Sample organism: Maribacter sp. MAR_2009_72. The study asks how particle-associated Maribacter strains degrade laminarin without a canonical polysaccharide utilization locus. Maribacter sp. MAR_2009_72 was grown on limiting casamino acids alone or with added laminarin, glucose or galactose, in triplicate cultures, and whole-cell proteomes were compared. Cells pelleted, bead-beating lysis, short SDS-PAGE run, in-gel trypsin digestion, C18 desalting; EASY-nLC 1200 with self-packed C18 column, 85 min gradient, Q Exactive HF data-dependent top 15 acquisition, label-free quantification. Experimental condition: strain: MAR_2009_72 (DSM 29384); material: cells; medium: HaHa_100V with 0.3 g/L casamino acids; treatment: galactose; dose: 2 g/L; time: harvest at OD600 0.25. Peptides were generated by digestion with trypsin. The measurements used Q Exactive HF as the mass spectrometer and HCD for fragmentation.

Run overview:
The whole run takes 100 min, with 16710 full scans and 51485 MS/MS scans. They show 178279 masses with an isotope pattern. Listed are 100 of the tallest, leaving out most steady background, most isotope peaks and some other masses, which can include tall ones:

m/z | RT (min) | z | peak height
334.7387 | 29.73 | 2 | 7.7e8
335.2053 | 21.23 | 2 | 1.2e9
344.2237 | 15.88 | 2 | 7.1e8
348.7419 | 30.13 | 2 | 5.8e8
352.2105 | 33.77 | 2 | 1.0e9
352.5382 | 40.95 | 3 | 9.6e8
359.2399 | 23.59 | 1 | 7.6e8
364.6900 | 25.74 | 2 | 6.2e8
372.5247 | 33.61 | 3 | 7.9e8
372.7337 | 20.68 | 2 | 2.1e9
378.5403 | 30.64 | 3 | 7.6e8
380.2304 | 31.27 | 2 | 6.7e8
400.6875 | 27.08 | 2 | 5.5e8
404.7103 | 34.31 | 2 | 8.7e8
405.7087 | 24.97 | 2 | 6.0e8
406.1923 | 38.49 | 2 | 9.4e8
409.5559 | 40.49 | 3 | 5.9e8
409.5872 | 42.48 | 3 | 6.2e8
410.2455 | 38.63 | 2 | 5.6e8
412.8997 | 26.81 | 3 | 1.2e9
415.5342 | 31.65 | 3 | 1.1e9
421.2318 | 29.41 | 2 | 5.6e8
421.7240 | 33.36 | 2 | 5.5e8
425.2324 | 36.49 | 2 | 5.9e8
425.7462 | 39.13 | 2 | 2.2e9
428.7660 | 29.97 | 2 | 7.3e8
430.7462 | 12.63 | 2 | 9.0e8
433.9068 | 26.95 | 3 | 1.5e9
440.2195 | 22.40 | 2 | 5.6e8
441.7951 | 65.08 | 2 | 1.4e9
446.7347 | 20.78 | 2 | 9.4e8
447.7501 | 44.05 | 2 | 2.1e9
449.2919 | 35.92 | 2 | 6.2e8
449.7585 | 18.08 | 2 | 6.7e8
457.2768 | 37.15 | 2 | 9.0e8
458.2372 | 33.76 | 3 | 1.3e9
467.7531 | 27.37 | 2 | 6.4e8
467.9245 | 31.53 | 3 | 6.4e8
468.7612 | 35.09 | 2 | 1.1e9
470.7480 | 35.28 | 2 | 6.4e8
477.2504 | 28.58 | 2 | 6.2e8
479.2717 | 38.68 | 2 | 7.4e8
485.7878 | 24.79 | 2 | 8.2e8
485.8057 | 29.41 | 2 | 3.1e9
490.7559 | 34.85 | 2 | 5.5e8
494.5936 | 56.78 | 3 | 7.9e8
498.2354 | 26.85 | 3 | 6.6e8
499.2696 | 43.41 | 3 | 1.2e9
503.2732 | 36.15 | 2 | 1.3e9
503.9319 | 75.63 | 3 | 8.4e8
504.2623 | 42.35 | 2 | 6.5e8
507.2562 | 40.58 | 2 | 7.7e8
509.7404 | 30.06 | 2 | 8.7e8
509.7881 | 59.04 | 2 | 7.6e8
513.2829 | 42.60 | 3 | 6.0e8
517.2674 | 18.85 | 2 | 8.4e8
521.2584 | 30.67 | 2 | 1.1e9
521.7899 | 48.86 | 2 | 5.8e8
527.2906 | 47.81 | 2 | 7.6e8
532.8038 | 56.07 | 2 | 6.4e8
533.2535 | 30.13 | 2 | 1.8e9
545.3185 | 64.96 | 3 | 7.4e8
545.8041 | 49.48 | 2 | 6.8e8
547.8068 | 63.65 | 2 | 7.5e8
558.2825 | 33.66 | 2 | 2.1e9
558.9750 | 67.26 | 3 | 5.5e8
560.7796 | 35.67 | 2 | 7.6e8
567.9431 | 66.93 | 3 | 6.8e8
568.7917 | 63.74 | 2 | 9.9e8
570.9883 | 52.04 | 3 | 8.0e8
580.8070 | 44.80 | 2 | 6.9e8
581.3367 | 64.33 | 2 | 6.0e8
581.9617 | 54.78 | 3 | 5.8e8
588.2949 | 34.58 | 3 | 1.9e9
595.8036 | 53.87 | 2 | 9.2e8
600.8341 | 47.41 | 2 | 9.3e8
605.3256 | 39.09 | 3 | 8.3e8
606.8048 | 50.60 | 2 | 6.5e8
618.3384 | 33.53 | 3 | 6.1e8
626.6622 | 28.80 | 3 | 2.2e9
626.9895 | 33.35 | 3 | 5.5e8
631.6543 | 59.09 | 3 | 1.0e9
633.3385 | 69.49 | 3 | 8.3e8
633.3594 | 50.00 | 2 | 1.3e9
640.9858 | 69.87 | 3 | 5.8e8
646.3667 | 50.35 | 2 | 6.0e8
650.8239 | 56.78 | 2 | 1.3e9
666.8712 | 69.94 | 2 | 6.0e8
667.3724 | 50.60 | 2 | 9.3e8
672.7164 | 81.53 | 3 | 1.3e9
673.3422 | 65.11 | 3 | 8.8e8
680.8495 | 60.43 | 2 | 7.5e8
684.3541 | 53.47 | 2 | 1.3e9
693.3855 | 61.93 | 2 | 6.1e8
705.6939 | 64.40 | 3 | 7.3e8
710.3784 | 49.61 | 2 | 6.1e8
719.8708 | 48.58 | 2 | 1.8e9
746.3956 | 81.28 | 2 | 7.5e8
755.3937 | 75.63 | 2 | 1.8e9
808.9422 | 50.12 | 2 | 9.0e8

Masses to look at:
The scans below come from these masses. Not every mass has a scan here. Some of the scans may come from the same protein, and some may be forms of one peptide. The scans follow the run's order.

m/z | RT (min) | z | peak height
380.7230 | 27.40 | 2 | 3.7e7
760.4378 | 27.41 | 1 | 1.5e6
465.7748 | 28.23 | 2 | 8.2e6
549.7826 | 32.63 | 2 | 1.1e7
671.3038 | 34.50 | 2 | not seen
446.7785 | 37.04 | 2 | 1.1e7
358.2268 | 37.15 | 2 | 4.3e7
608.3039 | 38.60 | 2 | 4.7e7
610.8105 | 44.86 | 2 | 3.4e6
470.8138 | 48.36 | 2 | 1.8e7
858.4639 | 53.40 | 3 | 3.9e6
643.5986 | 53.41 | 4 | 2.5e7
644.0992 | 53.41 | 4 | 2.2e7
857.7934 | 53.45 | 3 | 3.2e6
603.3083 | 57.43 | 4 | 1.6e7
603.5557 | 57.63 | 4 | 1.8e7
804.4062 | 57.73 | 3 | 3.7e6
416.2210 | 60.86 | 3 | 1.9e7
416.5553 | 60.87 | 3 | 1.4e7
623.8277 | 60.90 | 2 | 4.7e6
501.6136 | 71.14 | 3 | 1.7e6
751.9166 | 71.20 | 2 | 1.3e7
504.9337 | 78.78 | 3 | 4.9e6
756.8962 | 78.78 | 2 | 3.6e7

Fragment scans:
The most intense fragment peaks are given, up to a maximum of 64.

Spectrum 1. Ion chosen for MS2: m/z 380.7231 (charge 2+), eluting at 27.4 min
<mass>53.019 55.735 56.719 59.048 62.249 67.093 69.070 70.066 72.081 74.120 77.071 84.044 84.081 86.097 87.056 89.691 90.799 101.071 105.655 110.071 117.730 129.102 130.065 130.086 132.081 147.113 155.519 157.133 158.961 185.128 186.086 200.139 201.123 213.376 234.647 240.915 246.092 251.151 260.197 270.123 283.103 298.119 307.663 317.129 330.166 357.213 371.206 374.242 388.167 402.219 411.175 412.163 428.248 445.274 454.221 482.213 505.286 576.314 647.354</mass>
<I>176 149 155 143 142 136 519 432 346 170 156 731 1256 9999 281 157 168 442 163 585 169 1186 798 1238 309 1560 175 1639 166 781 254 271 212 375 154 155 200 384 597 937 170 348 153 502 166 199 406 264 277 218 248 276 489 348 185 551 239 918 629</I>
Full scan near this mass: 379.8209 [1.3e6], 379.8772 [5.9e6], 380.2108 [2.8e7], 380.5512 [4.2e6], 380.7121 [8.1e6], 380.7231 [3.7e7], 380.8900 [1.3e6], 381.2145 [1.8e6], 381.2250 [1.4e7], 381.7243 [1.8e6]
Peaks accounted for:
147.11  y1
260.20  y2
374.24  y3
576.31  y5
647.35  y6
185.13  b2
129.10  y1-H2O
130.09  y1-NH3
357.21  y3-NH3
157.13  a2
246.09  internal MN
317.13  internal AMN
388.17  internal AAMN
84.08  immonium K-NH3
86.10  immonium L/I
87.06  immonium N
Possible peptides:
- IAAMNLK: 99%

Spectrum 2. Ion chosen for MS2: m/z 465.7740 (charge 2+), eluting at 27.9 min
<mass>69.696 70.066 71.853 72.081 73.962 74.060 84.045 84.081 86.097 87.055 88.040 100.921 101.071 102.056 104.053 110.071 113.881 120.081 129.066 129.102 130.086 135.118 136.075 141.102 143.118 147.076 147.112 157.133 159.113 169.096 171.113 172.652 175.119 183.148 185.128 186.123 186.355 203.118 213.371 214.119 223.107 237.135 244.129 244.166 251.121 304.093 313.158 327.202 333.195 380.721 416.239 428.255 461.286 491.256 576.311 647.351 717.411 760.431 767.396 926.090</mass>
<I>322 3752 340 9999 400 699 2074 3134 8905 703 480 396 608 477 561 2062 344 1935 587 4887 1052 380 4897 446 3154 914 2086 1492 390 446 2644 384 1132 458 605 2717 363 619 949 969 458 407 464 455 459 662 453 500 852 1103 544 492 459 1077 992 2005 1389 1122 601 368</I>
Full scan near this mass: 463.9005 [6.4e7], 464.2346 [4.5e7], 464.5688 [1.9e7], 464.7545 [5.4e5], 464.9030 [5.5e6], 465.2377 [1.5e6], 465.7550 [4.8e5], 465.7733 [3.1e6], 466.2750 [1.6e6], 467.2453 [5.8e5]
Peaks accounted for:
147.11  y1
333.20  y2
461.29  y3
576.31  y4
647.35  y5
760.43  y6
380.72  y6++
416.24  y7++
171.11  b2
129.10  y1-H2O
130.09  y1-NH3
143.12  a2
157.13  internal AI-CO
185.13  internal AI
244.13  internal DK
72.08  immonium V
84.08  immonium K-NH3
86.10  immonium L/I
88.04  immonium D
Possible peptides:
- VAIADKWK: 99%
From: Uncharacterized protein (CJ263_18430, A0A223V9I6, Maribacter cobaltidurans)

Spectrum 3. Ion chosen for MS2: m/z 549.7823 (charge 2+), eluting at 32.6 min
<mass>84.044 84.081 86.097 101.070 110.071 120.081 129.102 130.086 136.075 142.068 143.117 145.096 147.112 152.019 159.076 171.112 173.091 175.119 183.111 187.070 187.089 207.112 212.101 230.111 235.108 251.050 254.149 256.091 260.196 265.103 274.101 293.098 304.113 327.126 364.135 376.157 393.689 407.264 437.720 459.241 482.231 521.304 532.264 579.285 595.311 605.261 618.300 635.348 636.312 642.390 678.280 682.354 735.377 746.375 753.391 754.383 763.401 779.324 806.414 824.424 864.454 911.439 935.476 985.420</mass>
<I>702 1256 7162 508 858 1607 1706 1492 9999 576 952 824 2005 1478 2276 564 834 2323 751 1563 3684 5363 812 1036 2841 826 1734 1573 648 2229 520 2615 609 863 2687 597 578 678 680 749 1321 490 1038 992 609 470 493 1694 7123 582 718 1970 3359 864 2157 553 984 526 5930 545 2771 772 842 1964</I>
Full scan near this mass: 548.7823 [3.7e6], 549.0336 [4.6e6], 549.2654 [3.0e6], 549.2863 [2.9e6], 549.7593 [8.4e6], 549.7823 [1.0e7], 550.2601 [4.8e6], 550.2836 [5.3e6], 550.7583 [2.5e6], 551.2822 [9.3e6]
Peaks accounted for:
147.11  y1
260.20  y2
407.26  y3
521.30  y4
635.35  y5
763.40  y6
864.45  y7
235.11  b2
129.10  y1-H2O
130.09  y1-NH3
746.38  y6-NH3
459.24  y8-H2O++
207.11  a2
376.16  internal NNF
84.04  immonium Q-NH3
84.08  immonium K-NH3
86.10  immonium L/I
101.07  immonium Q
120.08  immonium F
136.08  immonium Y
Possible peptides:
- YATQNNFLK: 99%

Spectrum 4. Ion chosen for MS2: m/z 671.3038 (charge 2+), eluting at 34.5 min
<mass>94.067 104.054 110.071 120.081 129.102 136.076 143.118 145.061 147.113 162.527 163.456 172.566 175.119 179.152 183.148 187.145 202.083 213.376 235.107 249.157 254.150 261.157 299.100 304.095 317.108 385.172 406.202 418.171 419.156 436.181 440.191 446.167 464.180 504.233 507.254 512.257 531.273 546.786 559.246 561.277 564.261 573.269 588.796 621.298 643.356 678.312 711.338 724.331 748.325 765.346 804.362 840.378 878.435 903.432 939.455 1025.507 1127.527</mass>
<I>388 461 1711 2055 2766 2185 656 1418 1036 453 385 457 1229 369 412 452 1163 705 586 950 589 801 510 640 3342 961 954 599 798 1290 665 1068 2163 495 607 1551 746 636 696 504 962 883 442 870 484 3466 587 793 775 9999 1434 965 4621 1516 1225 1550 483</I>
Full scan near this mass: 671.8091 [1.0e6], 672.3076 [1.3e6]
Peaks accounted for:
175.12  y1
406.20  y4
507.25  y5
621.30  y6
678.31  y7
765.35  y8
878.44  y9
1025.51  y10
145.06  b2
202.08  b3
317.11  b4
464.18  b5
748.33  y8-NH3
299.10  b4-H2O
446.17  b5-H2O
559.25  b6-H2O
436.18  a5
261.16  internal FL
120.08  immonium F
Possible peptides:
- SGGDFLSGNTGSSR: 99%

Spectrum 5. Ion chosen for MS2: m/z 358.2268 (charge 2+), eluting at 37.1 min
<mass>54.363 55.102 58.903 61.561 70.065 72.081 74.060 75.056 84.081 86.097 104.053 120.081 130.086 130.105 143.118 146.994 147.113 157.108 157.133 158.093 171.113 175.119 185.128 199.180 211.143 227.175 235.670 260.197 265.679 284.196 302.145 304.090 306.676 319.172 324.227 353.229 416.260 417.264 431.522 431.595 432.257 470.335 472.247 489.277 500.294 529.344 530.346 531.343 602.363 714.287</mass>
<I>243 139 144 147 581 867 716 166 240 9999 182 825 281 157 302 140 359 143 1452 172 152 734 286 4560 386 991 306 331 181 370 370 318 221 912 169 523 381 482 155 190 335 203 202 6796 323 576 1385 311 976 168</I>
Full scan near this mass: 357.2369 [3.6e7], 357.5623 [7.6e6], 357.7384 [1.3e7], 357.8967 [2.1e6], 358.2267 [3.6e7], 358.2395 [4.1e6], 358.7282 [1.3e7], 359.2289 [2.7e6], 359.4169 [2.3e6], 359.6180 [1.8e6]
Peaks accounted for:
175.12  y1
319.17  y3
432.26  y4
489.28  y5
602.36  y6
227.18  b2
284.20  b3
157.11  y1-H2O
158.09  y1-NH3
302.15  y3-NH3
472.25  y5-NH3
199.18  a2
143.12  internal LG-CO
171.11  internal LG
86.10  immonium L/I
Possible peptides:
- LLGIGSR: 65%
- ILGIGSR: 30%
From: Uncharacterized protein (CJ263_18430, A0A223V9I6, Maribacter cobaltidurans)

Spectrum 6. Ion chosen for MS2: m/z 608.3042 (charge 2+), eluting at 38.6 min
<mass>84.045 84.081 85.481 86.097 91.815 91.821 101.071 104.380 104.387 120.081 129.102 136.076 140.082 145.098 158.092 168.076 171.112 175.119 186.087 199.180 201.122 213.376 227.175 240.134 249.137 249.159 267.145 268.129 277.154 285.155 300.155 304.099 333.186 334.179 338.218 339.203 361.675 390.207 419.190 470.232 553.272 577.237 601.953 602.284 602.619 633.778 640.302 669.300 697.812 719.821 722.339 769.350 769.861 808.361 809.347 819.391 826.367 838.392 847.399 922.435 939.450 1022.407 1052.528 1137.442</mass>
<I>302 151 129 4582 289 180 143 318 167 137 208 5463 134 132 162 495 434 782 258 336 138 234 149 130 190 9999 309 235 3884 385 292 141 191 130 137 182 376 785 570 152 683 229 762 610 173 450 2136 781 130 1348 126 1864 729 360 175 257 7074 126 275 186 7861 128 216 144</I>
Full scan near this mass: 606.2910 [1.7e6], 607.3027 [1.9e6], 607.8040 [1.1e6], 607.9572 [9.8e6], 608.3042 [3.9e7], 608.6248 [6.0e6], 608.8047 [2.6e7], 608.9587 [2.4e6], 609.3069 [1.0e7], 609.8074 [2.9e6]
Peaks accounted for:
175.12  y1
333.19  y3
390.21  y4
553.27  y5
640.30  y6
769.35  y7
826.37  y8
939.45  y9
470.23  y9++
1052.53  y10
277.15  b2
158.09  y1-NH3
808.36  y8-H2O
809.35  y8-NH3
922.44  b9-H2O
249.16  a2
171.11  internal IG
199.18  internal II-CO
227.18  internal II
300.16  internal IGE
84.05  immonium E-H2O
86.10  immonium L/I
136.08  immonium Y
Possible peptides:
- YIIGESYGGTR: 99%
From: Carboxypeptidase C (Cathepsin A) (SAMN05192545_1597, A0ABY0UEH8, Maribacter dokdonensis)

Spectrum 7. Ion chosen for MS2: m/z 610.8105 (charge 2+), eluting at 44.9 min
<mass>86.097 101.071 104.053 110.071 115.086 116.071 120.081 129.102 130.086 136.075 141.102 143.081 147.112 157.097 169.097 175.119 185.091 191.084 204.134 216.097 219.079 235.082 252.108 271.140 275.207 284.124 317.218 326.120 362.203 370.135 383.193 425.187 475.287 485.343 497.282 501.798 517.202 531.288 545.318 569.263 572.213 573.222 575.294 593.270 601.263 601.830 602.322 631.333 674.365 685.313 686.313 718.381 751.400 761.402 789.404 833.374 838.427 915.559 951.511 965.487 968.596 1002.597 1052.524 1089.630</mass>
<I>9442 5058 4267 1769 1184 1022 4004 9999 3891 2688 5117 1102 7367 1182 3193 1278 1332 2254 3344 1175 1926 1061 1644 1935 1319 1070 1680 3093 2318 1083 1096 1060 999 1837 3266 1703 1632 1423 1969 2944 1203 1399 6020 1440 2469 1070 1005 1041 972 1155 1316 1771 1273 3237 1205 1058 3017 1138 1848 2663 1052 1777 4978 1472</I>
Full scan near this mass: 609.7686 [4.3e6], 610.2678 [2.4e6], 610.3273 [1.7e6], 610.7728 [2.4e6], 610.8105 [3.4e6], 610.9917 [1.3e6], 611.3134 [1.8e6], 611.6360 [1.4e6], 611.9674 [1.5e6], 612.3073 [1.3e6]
Peaks accounted for:
147.11  y1
204.13  y2
317.22  y3
674.37  y6
761.40  y7
965.49  y9
1052.52  y10
169.10  b2
129.10  y1-H2O
130.09  y1-NH3
141.10  a2
86.10  immonium L/I
120.08  immonium F
Possible peptides:
- APSGFSVEEIGK: 99%

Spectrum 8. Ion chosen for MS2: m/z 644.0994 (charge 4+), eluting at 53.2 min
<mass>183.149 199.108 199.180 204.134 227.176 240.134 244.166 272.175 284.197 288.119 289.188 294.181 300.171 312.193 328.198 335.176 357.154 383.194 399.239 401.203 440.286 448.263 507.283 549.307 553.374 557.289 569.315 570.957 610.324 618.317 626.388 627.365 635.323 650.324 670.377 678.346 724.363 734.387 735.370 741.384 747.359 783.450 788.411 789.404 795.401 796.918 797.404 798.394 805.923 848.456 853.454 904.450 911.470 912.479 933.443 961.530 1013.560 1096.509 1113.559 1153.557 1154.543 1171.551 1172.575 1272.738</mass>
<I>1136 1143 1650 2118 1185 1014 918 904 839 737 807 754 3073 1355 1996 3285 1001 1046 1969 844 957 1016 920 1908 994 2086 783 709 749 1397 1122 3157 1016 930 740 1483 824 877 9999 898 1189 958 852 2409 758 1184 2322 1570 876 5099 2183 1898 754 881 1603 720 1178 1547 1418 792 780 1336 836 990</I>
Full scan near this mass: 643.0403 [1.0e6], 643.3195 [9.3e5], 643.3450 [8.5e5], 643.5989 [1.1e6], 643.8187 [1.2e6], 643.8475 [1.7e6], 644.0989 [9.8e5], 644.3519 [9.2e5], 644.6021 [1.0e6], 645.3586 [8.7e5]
Peaks accounted for:
204.13  y2
335.18  y3
448.26  y4
549.31  y5
678.35  y6
735.37  y7
848.46  y8
961.53  y9
1272.74  y12
741.38  b7
1171.55  b11
650.32  b12++
805.92  b15++
610.32  b6-NH3
724.36  b7-NH3
795.40  b8-NH3
1153.56  b11-H2O
1154.54  b11-NH3
796.92  b15-H2O++
797.40  b15-NH3++
853.45  b16-H2O++
199.11  internal PT
199.18  internal LI-CO
227.18  internal LI
284.20  internal IIG
288.12  internal GET
294.18  internal PTL-H2O
312.19  internal PTL
401.20  internal IGET
440.29  internal KPTL
Possible peptides:
- QALKDANAETEKPTLIIGETIMGK picked at isotope +2: 90%

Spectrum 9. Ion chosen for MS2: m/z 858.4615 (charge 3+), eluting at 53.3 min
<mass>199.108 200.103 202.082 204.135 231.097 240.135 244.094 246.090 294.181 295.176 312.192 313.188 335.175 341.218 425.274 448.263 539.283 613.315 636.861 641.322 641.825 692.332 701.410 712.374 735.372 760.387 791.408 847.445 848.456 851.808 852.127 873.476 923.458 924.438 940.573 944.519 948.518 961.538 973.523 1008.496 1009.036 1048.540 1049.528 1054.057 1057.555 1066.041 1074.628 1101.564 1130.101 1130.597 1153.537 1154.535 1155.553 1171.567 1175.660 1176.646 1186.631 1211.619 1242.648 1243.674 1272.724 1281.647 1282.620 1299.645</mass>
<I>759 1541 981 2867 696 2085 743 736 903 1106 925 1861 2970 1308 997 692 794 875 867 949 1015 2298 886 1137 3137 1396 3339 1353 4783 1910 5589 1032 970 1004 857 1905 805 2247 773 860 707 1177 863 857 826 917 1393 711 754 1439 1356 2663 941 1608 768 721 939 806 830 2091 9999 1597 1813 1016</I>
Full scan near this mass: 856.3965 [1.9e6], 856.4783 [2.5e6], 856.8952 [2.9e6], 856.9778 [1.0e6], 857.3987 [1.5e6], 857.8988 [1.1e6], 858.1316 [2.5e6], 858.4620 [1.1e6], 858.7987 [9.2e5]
Peaks accounted for:
204.14  y2
335.18  y3
448.26  y4
735.37  y7
848.46  y8
961.54  y9
1074.63  y10
1175.66  y11
1272.72  y12
636.86  y12++
1066.04  y20++
1130.10  y21++
1186.63  y22++
200.10  b2
313.19  b3
1171.57  b11
1299.65  b12
944.52  y9-NH3
295.18  b3-H2O
539.28  b5-NH3
923.46  b9-H2O
924.44  b9-NH3
1153.54  b11-H2O
1154.54  b11-NH3
1281.65  b12-H2O
1282.62  b12-NH3
641.32  b12-H2O++
641.83  b12-NH3++
1054.06  b20-NH3++
852.13  prec-NH3+++
199.11  internal PT
231.10  internal ET
294.18  internal PTL-H2O
312.19  internal PTL
425.27  internal PTLI
1130.60  y21++ 13C
Possible peptides:
- QALKDANAETEKPTLIIGETIMGK picked at isotope +2: 99%

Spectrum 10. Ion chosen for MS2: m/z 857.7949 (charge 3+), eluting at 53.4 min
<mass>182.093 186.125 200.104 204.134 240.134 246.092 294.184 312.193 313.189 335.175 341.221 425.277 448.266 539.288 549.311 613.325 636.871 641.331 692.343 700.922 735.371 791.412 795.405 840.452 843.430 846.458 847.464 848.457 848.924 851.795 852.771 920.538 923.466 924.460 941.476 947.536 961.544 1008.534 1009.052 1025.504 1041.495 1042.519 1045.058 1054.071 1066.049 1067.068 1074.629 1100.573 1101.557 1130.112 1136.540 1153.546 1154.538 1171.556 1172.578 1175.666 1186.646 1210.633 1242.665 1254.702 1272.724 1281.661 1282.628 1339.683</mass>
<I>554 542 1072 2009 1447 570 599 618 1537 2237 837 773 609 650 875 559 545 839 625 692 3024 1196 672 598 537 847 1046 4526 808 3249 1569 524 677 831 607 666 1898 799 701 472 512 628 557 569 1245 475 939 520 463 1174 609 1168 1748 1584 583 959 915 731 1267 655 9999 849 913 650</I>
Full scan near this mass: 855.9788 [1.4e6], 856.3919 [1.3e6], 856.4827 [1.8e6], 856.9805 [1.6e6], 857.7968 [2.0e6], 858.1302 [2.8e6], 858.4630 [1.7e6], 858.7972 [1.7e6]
Peaks accounted for:
204.13  y2
335.18  y3
448.27  y4
549.31  y5
735.37  y7
848.46  y8
961.54  y9
1074.63  y10
1175.67  y11
1272.72  y12
636.87  y12++
700.92  y13++
1008.53  y19++
1066.05  y20++
1130.11  y21++
1186.65  y22++
200.10  b2
313.19  b3
941.48  b9
1042.52  b10
1171.56  b11
947.54  b18++
186.13  y2-H2O
1254.70  y12-H2O
182.09  b2-H2O
539.29  b5-NH3
795.41  b8-NH3
923.47  b9-H2O
924.46  b9-NH3
1025.50  b10-NH3
1153.55  b11-H2O
1154.54  b11-NH3
1281.66  b12-H2O
1282.63  b12-NH3
641.33  b12-H2O++
851.80  prec-H2O+++
294.18  internal PTL-H2O
312.19  internal PTL
425.28  internal PTLI
Possible peptides:
- QALKDANAETEKPTLIIGETIMGK: 99%

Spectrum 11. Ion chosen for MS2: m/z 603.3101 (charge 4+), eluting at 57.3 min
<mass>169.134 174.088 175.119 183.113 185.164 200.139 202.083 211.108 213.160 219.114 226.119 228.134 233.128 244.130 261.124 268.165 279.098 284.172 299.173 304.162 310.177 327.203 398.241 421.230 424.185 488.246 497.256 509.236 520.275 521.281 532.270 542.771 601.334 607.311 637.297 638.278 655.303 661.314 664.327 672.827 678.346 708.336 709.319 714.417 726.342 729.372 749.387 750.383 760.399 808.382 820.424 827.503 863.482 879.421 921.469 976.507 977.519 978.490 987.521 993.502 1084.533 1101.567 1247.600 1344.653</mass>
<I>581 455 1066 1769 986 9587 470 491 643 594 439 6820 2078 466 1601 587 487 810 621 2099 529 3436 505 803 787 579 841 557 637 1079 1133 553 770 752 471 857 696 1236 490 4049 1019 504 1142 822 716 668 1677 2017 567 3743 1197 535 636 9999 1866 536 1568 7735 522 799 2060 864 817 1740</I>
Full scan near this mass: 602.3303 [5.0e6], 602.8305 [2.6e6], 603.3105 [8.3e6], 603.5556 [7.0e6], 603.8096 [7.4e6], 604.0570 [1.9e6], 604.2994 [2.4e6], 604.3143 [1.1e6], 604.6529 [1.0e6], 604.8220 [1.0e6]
Peaks accounted for:
284.17  y2
421.23  y3
607.31  y4
304.16  y4++
678.35  y5
749.39  y6
820.42  y7
921.47  y8
1084.53  y9
542.77  y9++
1247.60  y10
1344.65  y11
672.83  y11++
729.37  y12++
978.49  y17++
202.08  b2
655.30  b7
726.34  b8
661.31  y5-NH3
509.24  b6-NH3
637.30  b7-H2O
638.28  b7-NH3
708.34  b8-H2O
709.32  b8-NH3
174.09  a2
226.12  internal TAA-H2O
244.13  internal TAA
268.17  internal PVA
299.17  internal AIN
424.19  internal PYY
Possible peptides:
- NSGPVAEAINLPYYTAAAWHHK: 90%
From: Carboxypeptidase C (Cathepsin A) (SAMN05192545_1597, A0ABY0UEH8, Maribacter dokdonensis)

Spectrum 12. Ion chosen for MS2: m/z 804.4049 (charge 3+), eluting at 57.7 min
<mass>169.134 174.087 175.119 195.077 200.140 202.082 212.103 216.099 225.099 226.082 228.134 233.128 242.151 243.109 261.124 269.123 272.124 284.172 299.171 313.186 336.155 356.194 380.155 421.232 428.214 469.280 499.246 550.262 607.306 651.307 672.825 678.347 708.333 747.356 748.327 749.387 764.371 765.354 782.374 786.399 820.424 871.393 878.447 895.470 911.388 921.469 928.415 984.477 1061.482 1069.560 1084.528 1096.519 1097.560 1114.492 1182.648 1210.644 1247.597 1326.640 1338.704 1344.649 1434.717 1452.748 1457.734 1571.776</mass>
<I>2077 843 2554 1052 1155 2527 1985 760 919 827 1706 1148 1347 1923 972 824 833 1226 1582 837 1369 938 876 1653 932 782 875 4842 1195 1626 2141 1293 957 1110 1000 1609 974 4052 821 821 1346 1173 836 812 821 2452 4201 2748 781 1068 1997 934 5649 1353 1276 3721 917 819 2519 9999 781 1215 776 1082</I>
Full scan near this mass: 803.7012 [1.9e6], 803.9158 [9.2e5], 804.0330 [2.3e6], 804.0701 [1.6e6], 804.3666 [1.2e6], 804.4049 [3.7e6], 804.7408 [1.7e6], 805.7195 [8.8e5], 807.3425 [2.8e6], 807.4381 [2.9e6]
Peaks accounted for:
284.17  y2
421.23  y3
607.31  y4
678.35  y5
749.39  y6
820.42  y7
921.47  y8
1084.53  y9
1247.60  y10
1344.65  y11
672.83  y11++
1457.73  y12
1571.78  y13
786.40  y13++
878.45  y15++
202.08  b2
1326.64  y11-H2O
708.33  b8-H2O
174.09  a2
272.12  internal AEA
299.17  internal AIN
336.16  internal YTA
428.21  internal EAIN
Possible peptides:
- NSGPVAEAINLPYYTAAAWHHK picked at isotope +1: 99%
From: Carboxypeptidase C (Cathepsin A) (SAMN05192545_1597, A0ABY0UEH8, Maribacter dokdonensis)

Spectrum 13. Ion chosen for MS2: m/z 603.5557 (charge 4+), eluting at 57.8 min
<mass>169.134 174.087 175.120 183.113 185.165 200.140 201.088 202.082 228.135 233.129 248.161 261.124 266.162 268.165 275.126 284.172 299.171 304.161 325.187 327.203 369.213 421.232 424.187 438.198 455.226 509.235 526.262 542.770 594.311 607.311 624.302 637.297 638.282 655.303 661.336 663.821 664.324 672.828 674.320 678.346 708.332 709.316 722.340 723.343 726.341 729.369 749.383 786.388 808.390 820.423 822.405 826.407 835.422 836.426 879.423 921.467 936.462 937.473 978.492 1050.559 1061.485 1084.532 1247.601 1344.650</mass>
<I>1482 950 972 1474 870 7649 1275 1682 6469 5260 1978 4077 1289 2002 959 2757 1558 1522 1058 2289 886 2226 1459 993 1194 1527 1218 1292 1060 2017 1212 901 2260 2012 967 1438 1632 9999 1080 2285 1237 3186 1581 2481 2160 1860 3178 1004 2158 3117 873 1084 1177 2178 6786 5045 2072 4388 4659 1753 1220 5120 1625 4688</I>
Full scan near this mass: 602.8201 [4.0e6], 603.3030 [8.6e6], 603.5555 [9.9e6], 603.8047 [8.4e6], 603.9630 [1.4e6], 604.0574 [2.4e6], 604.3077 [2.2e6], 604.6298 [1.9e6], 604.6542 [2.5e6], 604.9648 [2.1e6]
Peaks accounted for:
284.17  y2
421.23  y3
607.31  y4
304.16  y4++
678.35  y5
749.38  y6
820.42  y7
921.47  y8
1084.53  y9
542.77  y9++
1247.60  y10
624.30  y10++
1344.65  y11
672.83  y11++
729.37  y12++
786.39  y13++
978.49  y17++
202.08  b2
455.23  b5
526.26  b6
655.30  b7
726.34  b8
266.16  y2-H2O
663.82  y11-H2O++
438.20  b5-NH3
509.24  b6-NH3
637.30  b7-H2O
638.28  b7-NH3
708.33  b8-H2O
709.32  b8-NH3
822.41  b9-NH3
174.09  a2
200.14  internal IN-CO
201.09  internal AE
228.14  internal IN
233.13  internal PY-CO
261.12  internal PY
268.17  internal PVA
275.13  internal HH
299.17  internal AIN
325.19  internal NLP
424.19  internal PYY
664.32  y11-H2O++ 13C
Possible peptides:
- NSGPVAEAINLPYYTAAAWHHK picked at isotope +1: 99%
From: Carboxypeptidase C (Cathepsin A) (SAMN05192545_1597, A0ABY0UEH8, Maribacter dokdonensis)

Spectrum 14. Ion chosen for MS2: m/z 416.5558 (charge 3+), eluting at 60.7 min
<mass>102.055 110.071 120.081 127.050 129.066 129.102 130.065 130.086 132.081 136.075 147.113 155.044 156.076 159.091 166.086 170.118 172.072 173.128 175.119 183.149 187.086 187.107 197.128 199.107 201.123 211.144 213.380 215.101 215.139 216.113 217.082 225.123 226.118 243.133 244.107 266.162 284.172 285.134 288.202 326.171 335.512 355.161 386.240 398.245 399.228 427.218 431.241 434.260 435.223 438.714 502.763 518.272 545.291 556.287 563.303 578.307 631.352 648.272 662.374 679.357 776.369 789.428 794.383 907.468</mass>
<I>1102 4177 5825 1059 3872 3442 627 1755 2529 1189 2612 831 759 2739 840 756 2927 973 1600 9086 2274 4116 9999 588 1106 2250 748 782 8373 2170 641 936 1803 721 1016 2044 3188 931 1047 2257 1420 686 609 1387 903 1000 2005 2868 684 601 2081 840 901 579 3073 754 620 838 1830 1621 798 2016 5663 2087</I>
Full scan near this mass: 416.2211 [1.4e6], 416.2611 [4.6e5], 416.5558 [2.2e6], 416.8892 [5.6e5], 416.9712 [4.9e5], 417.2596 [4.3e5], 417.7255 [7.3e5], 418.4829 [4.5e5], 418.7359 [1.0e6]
Peaks accounted for:
147.11  y1
284.17  y2
431.24  y3
578.31  y4
679.36  y5
794.38  y6
907.47  y7
502.76  y8++
335.51  y8+++
243.13  b2
129.10  y1-H2O
130.09  y1-NH3
266.16  y2-H2O
776.37  y6-H2O
225.12  b2-H2O
102.06  a1
215.14  a2
326.17  internal PID
427.22  internal PIDT
110.07  immonium H
120.08  immonium F
Possible peptides:
- EIPIDTFFHK picked at isotope +1: 99%
From: Uncharacterized protein (CJ263_18430, A0A223V9I6, Maribacter cobaltidurans)

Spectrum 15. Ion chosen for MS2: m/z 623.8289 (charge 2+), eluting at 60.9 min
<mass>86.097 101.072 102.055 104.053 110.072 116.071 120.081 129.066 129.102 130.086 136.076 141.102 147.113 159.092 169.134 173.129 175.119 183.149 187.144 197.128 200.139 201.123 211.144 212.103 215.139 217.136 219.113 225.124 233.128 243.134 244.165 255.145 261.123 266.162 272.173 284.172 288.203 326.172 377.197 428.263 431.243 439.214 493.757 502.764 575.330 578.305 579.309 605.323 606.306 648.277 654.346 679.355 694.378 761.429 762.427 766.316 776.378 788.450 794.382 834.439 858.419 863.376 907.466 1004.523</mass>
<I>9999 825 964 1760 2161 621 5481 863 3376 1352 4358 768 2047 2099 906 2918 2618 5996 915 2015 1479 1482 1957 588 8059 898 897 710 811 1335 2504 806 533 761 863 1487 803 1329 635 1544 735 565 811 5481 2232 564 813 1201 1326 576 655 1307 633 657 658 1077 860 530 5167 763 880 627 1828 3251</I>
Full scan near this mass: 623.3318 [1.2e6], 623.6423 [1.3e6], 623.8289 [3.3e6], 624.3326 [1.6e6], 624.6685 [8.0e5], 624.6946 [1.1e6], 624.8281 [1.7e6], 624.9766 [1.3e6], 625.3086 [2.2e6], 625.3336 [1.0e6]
Peaks accounted for:
147.11  y1
284.17  y2
431.24  y3
578.31  y4
679.36  y5
794.38  y6
907.47  y7
1004.52  y8
502.76  y8++
243.13  b2
129.10  y1-H2O
130.09  y1-NH3
266.16  y2-H2O
776.38  y6-H2O
493.76  y8-H2O++
225.12  b2-H2O
102.06  a1
215.14  a2
183.15  internal IP-CO
211.14  internal IP
326.17  internal PID
86.10  immonium L/I
110.07  immonium H
120.08  immonium F
Possible peptides:
- EIPIDTFFHK: 99%
From: Uncharacterized protein (CJ263_18430, A0A223V9I6, Maribacter cobaltidurans)

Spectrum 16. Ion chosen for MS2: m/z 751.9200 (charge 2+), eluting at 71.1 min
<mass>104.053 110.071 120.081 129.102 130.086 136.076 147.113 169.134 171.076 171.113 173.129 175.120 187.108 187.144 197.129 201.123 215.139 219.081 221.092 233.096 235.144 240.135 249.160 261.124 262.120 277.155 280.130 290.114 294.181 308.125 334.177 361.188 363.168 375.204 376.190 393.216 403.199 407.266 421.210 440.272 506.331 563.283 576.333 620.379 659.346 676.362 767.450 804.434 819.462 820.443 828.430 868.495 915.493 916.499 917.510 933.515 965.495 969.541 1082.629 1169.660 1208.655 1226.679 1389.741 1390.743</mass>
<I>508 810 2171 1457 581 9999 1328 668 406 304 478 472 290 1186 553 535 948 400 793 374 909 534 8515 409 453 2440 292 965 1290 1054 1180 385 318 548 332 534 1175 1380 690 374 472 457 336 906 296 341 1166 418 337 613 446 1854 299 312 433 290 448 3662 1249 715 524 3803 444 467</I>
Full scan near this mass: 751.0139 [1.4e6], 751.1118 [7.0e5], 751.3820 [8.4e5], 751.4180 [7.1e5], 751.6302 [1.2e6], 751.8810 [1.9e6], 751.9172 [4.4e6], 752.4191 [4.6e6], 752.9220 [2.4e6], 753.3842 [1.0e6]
Peaks accounted for:
147.11  y1
294.18  y2
407.27  y3
506.33  y4
620.38  y5
767.45  y6
868.50  y7
969.54  y8
1082.63  y9
1169.66  y10
1226.68  y11
1389.74  y12
277.16  b2
334.18  b3
421.21  b4
129.10  y1-H2O
130.09  y1-NH3
576.33  y10-H2O++
403.20  b4-H2O
249.16  a2
393.22  a4
173.13  internal SL-CO
187.14  internal LT-CO
197.13  internal LT-H2O
201.12  internal SL
215.14  internal LT
221.09  internal YG
262.12  internal FN
290.11  internal YGS-H2O
308.13  internal YGS
361.19  internal FNV
363.17  internal TFN
120.08  immonium F
136.08  immonium Y
1390.74  y12 13C
Possible peptides:
- IYGSLTTFNVLFK: 99%
From: Uncharacterized protein (CJ263_18430, A0A223V9I6, Maribacter cobaltidurans)

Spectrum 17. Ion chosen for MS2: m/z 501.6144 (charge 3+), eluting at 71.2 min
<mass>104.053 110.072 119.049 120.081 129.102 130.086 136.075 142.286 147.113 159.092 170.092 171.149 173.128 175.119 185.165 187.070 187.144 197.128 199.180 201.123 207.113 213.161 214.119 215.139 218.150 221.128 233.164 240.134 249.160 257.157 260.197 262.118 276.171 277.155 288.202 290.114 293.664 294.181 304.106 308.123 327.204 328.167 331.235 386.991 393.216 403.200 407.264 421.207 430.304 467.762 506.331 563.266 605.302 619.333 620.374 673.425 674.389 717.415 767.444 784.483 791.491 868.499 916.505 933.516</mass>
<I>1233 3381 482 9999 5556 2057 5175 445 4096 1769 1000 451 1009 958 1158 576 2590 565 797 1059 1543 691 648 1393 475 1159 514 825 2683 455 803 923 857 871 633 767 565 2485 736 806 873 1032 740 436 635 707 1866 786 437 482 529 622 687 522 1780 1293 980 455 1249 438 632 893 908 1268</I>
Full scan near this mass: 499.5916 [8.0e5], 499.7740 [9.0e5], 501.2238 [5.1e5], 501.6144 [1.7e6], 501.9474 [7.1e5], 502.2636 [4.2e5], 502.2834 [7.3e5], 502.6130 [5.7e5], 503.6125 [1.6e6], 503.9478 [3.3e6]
The same neutral mass as scan 16, in a different charge state and at about the same time. Recurring here: that scan's b4, y1, y2, y3, y4, y5, y6 and y7.
Peaks accounted for:
147.11  y1
294.18  y2
407.26  y3
506.33  y4
620.37  y5
767.44  y6
868.50  y7
277.16  b2
421.21  b4
129.10  y1-H2O
130.09  y1-NH3
276.17  y2-H2O
403.20  b4-H2O
249.16  a2
173.13  internal SL-CO
185.17  internal VL-CO
187.14  internal LT-CO
197.13  internal LT-H2O
201.12  internal SL
213.16  internal VL
214.12  internal NV
215.14  internal LT
262.12  internal FN
290.11  internal YGS-H2O
308.12  internal YGS
327.20  internal NVL
120.08  immonium F
136.08  immonium Y
Possible peptides:
- IYGSLTTFNVLFK: 99%
From: Uncharacterized protein (CJ263_18430, A0A223V9I6, Maribacter cobaltidurans)

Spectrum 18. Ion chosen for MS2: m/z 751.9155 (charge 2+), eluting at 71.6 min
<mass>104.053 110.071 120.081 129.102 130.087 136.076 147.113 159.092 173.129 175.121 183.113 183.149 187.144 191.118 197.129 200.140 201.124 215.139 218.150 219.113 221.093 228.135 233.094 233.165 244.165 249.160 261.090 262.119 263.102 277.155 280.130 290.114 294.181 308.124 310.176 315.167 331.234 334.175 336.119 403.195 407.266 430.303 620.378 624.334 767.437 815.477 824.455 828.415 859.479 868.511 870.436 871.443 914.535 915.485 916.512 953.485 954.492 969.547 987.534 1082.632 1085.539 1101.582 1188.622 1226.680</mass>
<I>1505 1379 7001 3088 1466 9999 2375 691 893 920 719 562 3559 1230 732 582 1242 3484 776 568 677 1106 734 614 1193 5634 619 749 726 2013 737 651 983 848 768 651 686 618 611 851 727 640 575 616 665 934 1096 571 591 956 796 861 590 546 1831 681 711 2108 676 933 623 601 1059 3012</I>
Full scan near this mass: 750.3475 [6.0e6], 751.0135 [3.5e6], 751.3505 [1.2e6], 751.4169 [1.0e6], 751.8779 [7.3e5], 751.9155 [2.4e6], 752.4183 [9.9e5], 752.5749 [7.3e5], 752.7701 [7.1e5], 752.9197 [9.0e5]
The same neutral mass as scan 17, in a different charge state and at about the same time. The peaks in common include that scan's b2, y1, y2, y3, y5 and y6.
Peaks accounted for:
147.11  y1
294.18  y2
407.27  y3
620.38  y5
767.44  y6
969.55  y8
1082.63  y9
1226.68  y11
277.16  b2
334.18  b3
129.10  y1-H2O
130.09  y1-NH3
403.20  b4-H2O
249.16  a2
173.13  internal SL-CO
183.11  internal SL-H2O
187.14  internal LT-CO
197.13  internal LT-H2O
201.12  internal SL
215.14  internal LT
221.09  internal YG
262.12  internal FN
290.11  internal YGS-H2O
308.12  internal YGS
120.08  immonium F
136.08  immonium Y
Possible peptides:
- IYGSLTTFNVLFK: 99%
From: Uncharacterized protein (CJ263_18430, A0A223V9I6, Maribacter cobaltidurans)

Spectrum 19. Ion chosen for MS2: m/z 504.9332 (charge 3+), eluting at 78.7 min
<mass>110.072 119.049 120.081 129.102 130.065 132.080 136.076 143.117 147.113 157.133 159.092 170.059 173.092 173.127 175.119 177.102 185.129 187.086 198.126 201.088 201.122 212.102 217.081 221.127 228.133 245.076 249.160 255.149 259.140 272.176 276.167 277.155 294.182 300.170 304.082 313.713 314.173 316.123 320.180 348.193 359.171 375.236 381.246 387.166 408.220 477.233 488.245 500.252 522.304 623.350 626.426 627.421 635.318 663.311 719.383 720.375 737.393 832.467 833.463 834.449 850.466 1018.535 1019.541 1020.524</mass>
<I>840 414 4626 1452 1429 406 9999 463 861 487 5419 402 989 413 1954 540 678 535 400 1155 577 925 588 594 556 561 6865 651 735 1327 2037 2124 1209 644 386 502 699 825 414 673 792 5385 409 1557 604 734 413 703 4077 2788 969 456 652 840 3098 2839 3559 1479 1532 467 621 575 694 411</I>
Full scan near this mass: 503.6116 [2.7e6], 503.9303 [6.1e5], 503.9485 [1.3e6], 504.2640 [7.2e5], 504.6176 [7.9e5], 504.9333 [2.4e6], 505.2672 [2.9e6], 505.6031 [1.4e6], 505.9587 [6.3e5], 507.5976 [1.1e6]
Peaks accounted for:
175.12  y1
276.17  y2
375.24  y3
522.30  y4
623.35  y5
737.39  y6
277.16  b2
348.19  b3
477.23  b4
663.31  b5
719.38  y6-H2O
720.38  y6-NH3
832.47  y7-H2O
1018.54  y8-H2O
1019.54  y8-NH3
259.14  b2-H2O
249.16  a2
635.32  a5
157.13  internal LA-CO
173.09  internal AE-CO
173.13  internal VT-CO
185.13  internal LA
201.09  internal AE
201.12  internal VT
228.13  internal LN
272.18  internal WL-CO
300.17  internal WL
314.17  internal LAE
387.17  internal AEW
500.25  internal LAEW
120.08  immonium F
136.08  immonium Y
159.09  immonium W
833.46  y7-H2O 13C
Possible peptides:
- YLAEWLNTFVTR: 99%
From: Carboxypeptidase C (Cathepsin A) (SAMN05192545_1597, A0ABY0UEH8, Maribacter dokdonensis)

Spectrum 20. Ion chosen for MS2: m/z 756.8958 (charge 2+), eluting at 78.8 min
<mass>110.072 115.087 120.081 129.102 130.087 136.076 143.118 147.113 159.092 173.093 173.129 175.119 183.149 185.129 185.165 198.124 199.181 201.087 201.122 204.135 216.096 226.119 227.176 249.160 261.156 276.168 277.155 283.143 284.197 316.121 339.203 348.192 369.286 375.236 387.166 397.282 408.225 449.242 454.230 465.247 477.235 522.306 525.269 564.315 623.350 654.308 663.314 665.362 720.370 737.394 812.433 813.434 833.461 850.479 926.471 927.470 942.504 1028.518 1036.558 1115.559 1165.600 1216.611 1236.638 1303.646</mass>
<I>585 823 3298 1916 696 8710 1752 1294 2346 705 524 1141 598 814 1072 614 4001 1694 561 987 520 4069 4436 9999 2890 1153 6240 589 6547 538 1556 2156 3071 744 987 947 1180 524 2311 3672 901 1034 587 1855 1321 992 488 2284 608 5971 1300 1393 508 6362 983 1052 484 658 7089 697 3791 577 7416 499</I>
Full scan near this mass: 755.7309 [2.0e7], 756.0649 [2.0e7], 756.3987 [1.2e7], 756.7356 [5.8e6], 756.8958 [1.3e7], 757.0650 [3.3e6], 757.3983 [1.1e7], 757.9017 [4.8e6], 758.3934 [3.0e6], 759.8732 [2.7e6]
The same neutral mass as scan 19, at another charge and at about the same time. Recurring here: scan 19's b4, b5, y1, y2, y3, y4, y5 and y6.
Peaks accounted for:
175.12  y1
276.17  y2
375.24  y3
522.31  y4
623.35  y5
737.39  y6
850.48  y7
1036.56  y8
1165.60  y9
1236.64  y10
277.16  b2
348.19  b3
477.24  b4
663.31  b5
720.37  y6-NH3
249.16  a2
449.24  a4
173.09  internal AE-CO
173.13  internal VT-CO
185.13  internal LA
201.09  internal AE
201.12  internal VT
387.17  internal AEW
120.08  immonium F
136.08  immonium Y
159.09  immonium W
Possible peptides:
- YLAEWLNTFVTR: 99%
From: Carboxypeptidase C (Cathepsin A) (SAMN05192545_1597, A0ABY0UEH8, Maribacter dokdonensis)
Probable co-eluting peptide: LLGIPQLDAETSTNFTVGFGGK, charge 3, m/z 755.73; its peaks: y1 147.11, y2 204.14, b2 227.18, y3 261.16, b3 284.20, b4 397.28, y4 408.23, y5 465.25, y6 564.32, y7 665.36, y8 812.43, y9 926.47

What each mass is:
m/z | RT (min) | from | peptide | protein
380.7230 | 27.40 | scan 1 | IAAMNLK | -
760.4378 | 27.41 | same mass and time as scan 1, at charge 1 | IAAMNLK | -
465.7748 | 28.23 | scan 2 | VAIADKWK | Uncharacterized protein (A0A223V9I6)
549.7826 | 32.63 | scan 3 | YATQNNFLK | -
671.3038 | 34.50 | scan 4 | SGGDFLSGNTGSSR | -
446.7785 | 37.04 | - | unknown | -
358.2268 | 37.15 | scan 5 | LLGIGSR (I or L uncertain) | Uncharacterized protein (A0A223V9I6)
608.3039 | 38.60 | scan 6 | YIIGESYGGTR | Carboxypeptidase C (Cathepsin A) (A0ABY0UEH8)
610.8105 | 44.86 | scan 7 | APSGFSVEEIGK | -
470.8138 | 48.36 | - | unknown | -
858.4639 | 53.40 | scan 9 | QALKDANAETEKPTLIIGETIMGK picked at isotope +2 | -
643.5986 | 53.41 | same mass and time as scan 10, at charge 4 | QALKDANAETEKPTLIIGETIMGK | -
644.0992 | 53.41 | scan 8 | QALKDANAETEKPTLIIGETIMGK picked at isotope +2 | -
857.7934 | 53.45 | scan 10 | QALKDANAETEKPTLIIGETIMGK | -
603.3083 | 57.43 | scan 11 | NSGPVAEAINLPYYTAAAWHHK | Carboxypeptidase C (Cathepsin A) (A0ABY0UEH8)
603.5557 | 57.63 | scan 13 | NSGPVAEAINLPYYTAAAWHHK picked at isotope +1 | Carboxypeptidase C (Cathepsin A) (A0ABY0UEH8)
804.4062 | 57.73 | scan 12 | NSGPVAEAINLPYYTAAAWHHK picked at isotope +1 | Carboxypeptidase C (Cathepsin A) (A0ABY0UEH8)
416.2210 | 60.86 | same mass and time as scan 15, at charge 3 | EIPIDTFFHK | Uncharacterized protein (A0A223V9I6)
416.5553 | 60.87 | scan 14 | EIPIDTFFHK picked at isotope +1 | Uncharacterized protein (A0A223V9I6)
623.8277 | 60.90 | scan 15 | EIPIDTFFHK | Uncharacterized protein (A0A223V9I6)
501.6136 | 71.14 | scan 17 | IYGSLTTFNVLFK | Uncharacterized protein (A0A223V9I6)
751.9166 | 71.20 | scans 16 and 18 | IYGSLTTFNVLFK | Uncharacterized protein (A0A223V9I6)
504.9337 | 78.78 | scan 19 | YLAEWLNTFVTR | Carboxypeptidase C (Cathepsin A) (A0ABY0UEH8)
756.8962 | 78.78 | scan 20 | YLAEWLNTFVTR | Carboxypeptidase C (Cathepsin A) (A0ABY0UEH8)

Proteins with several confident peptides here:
- Scans 2, 5, 14, 15, 16, 17 and 18: 4 peptides of Uncharacterized protein (CJ263_18430, A0A223V9I6, Maribacter cobaltidurans). These scans cover residues 3-9, 82-89, 106-115 and 151-163 of its 176 residues.
- Scans 6, 11, 12, 13, 19 and 20: 3 peptides of Carboxypeptidase C (Cathepsin A) (SAMN05192545_1597, A0ABY0UEH8, Maribacter dokdonensis). These scans cover residues 169-180, 189-199 and 231-252 of its 494 residues.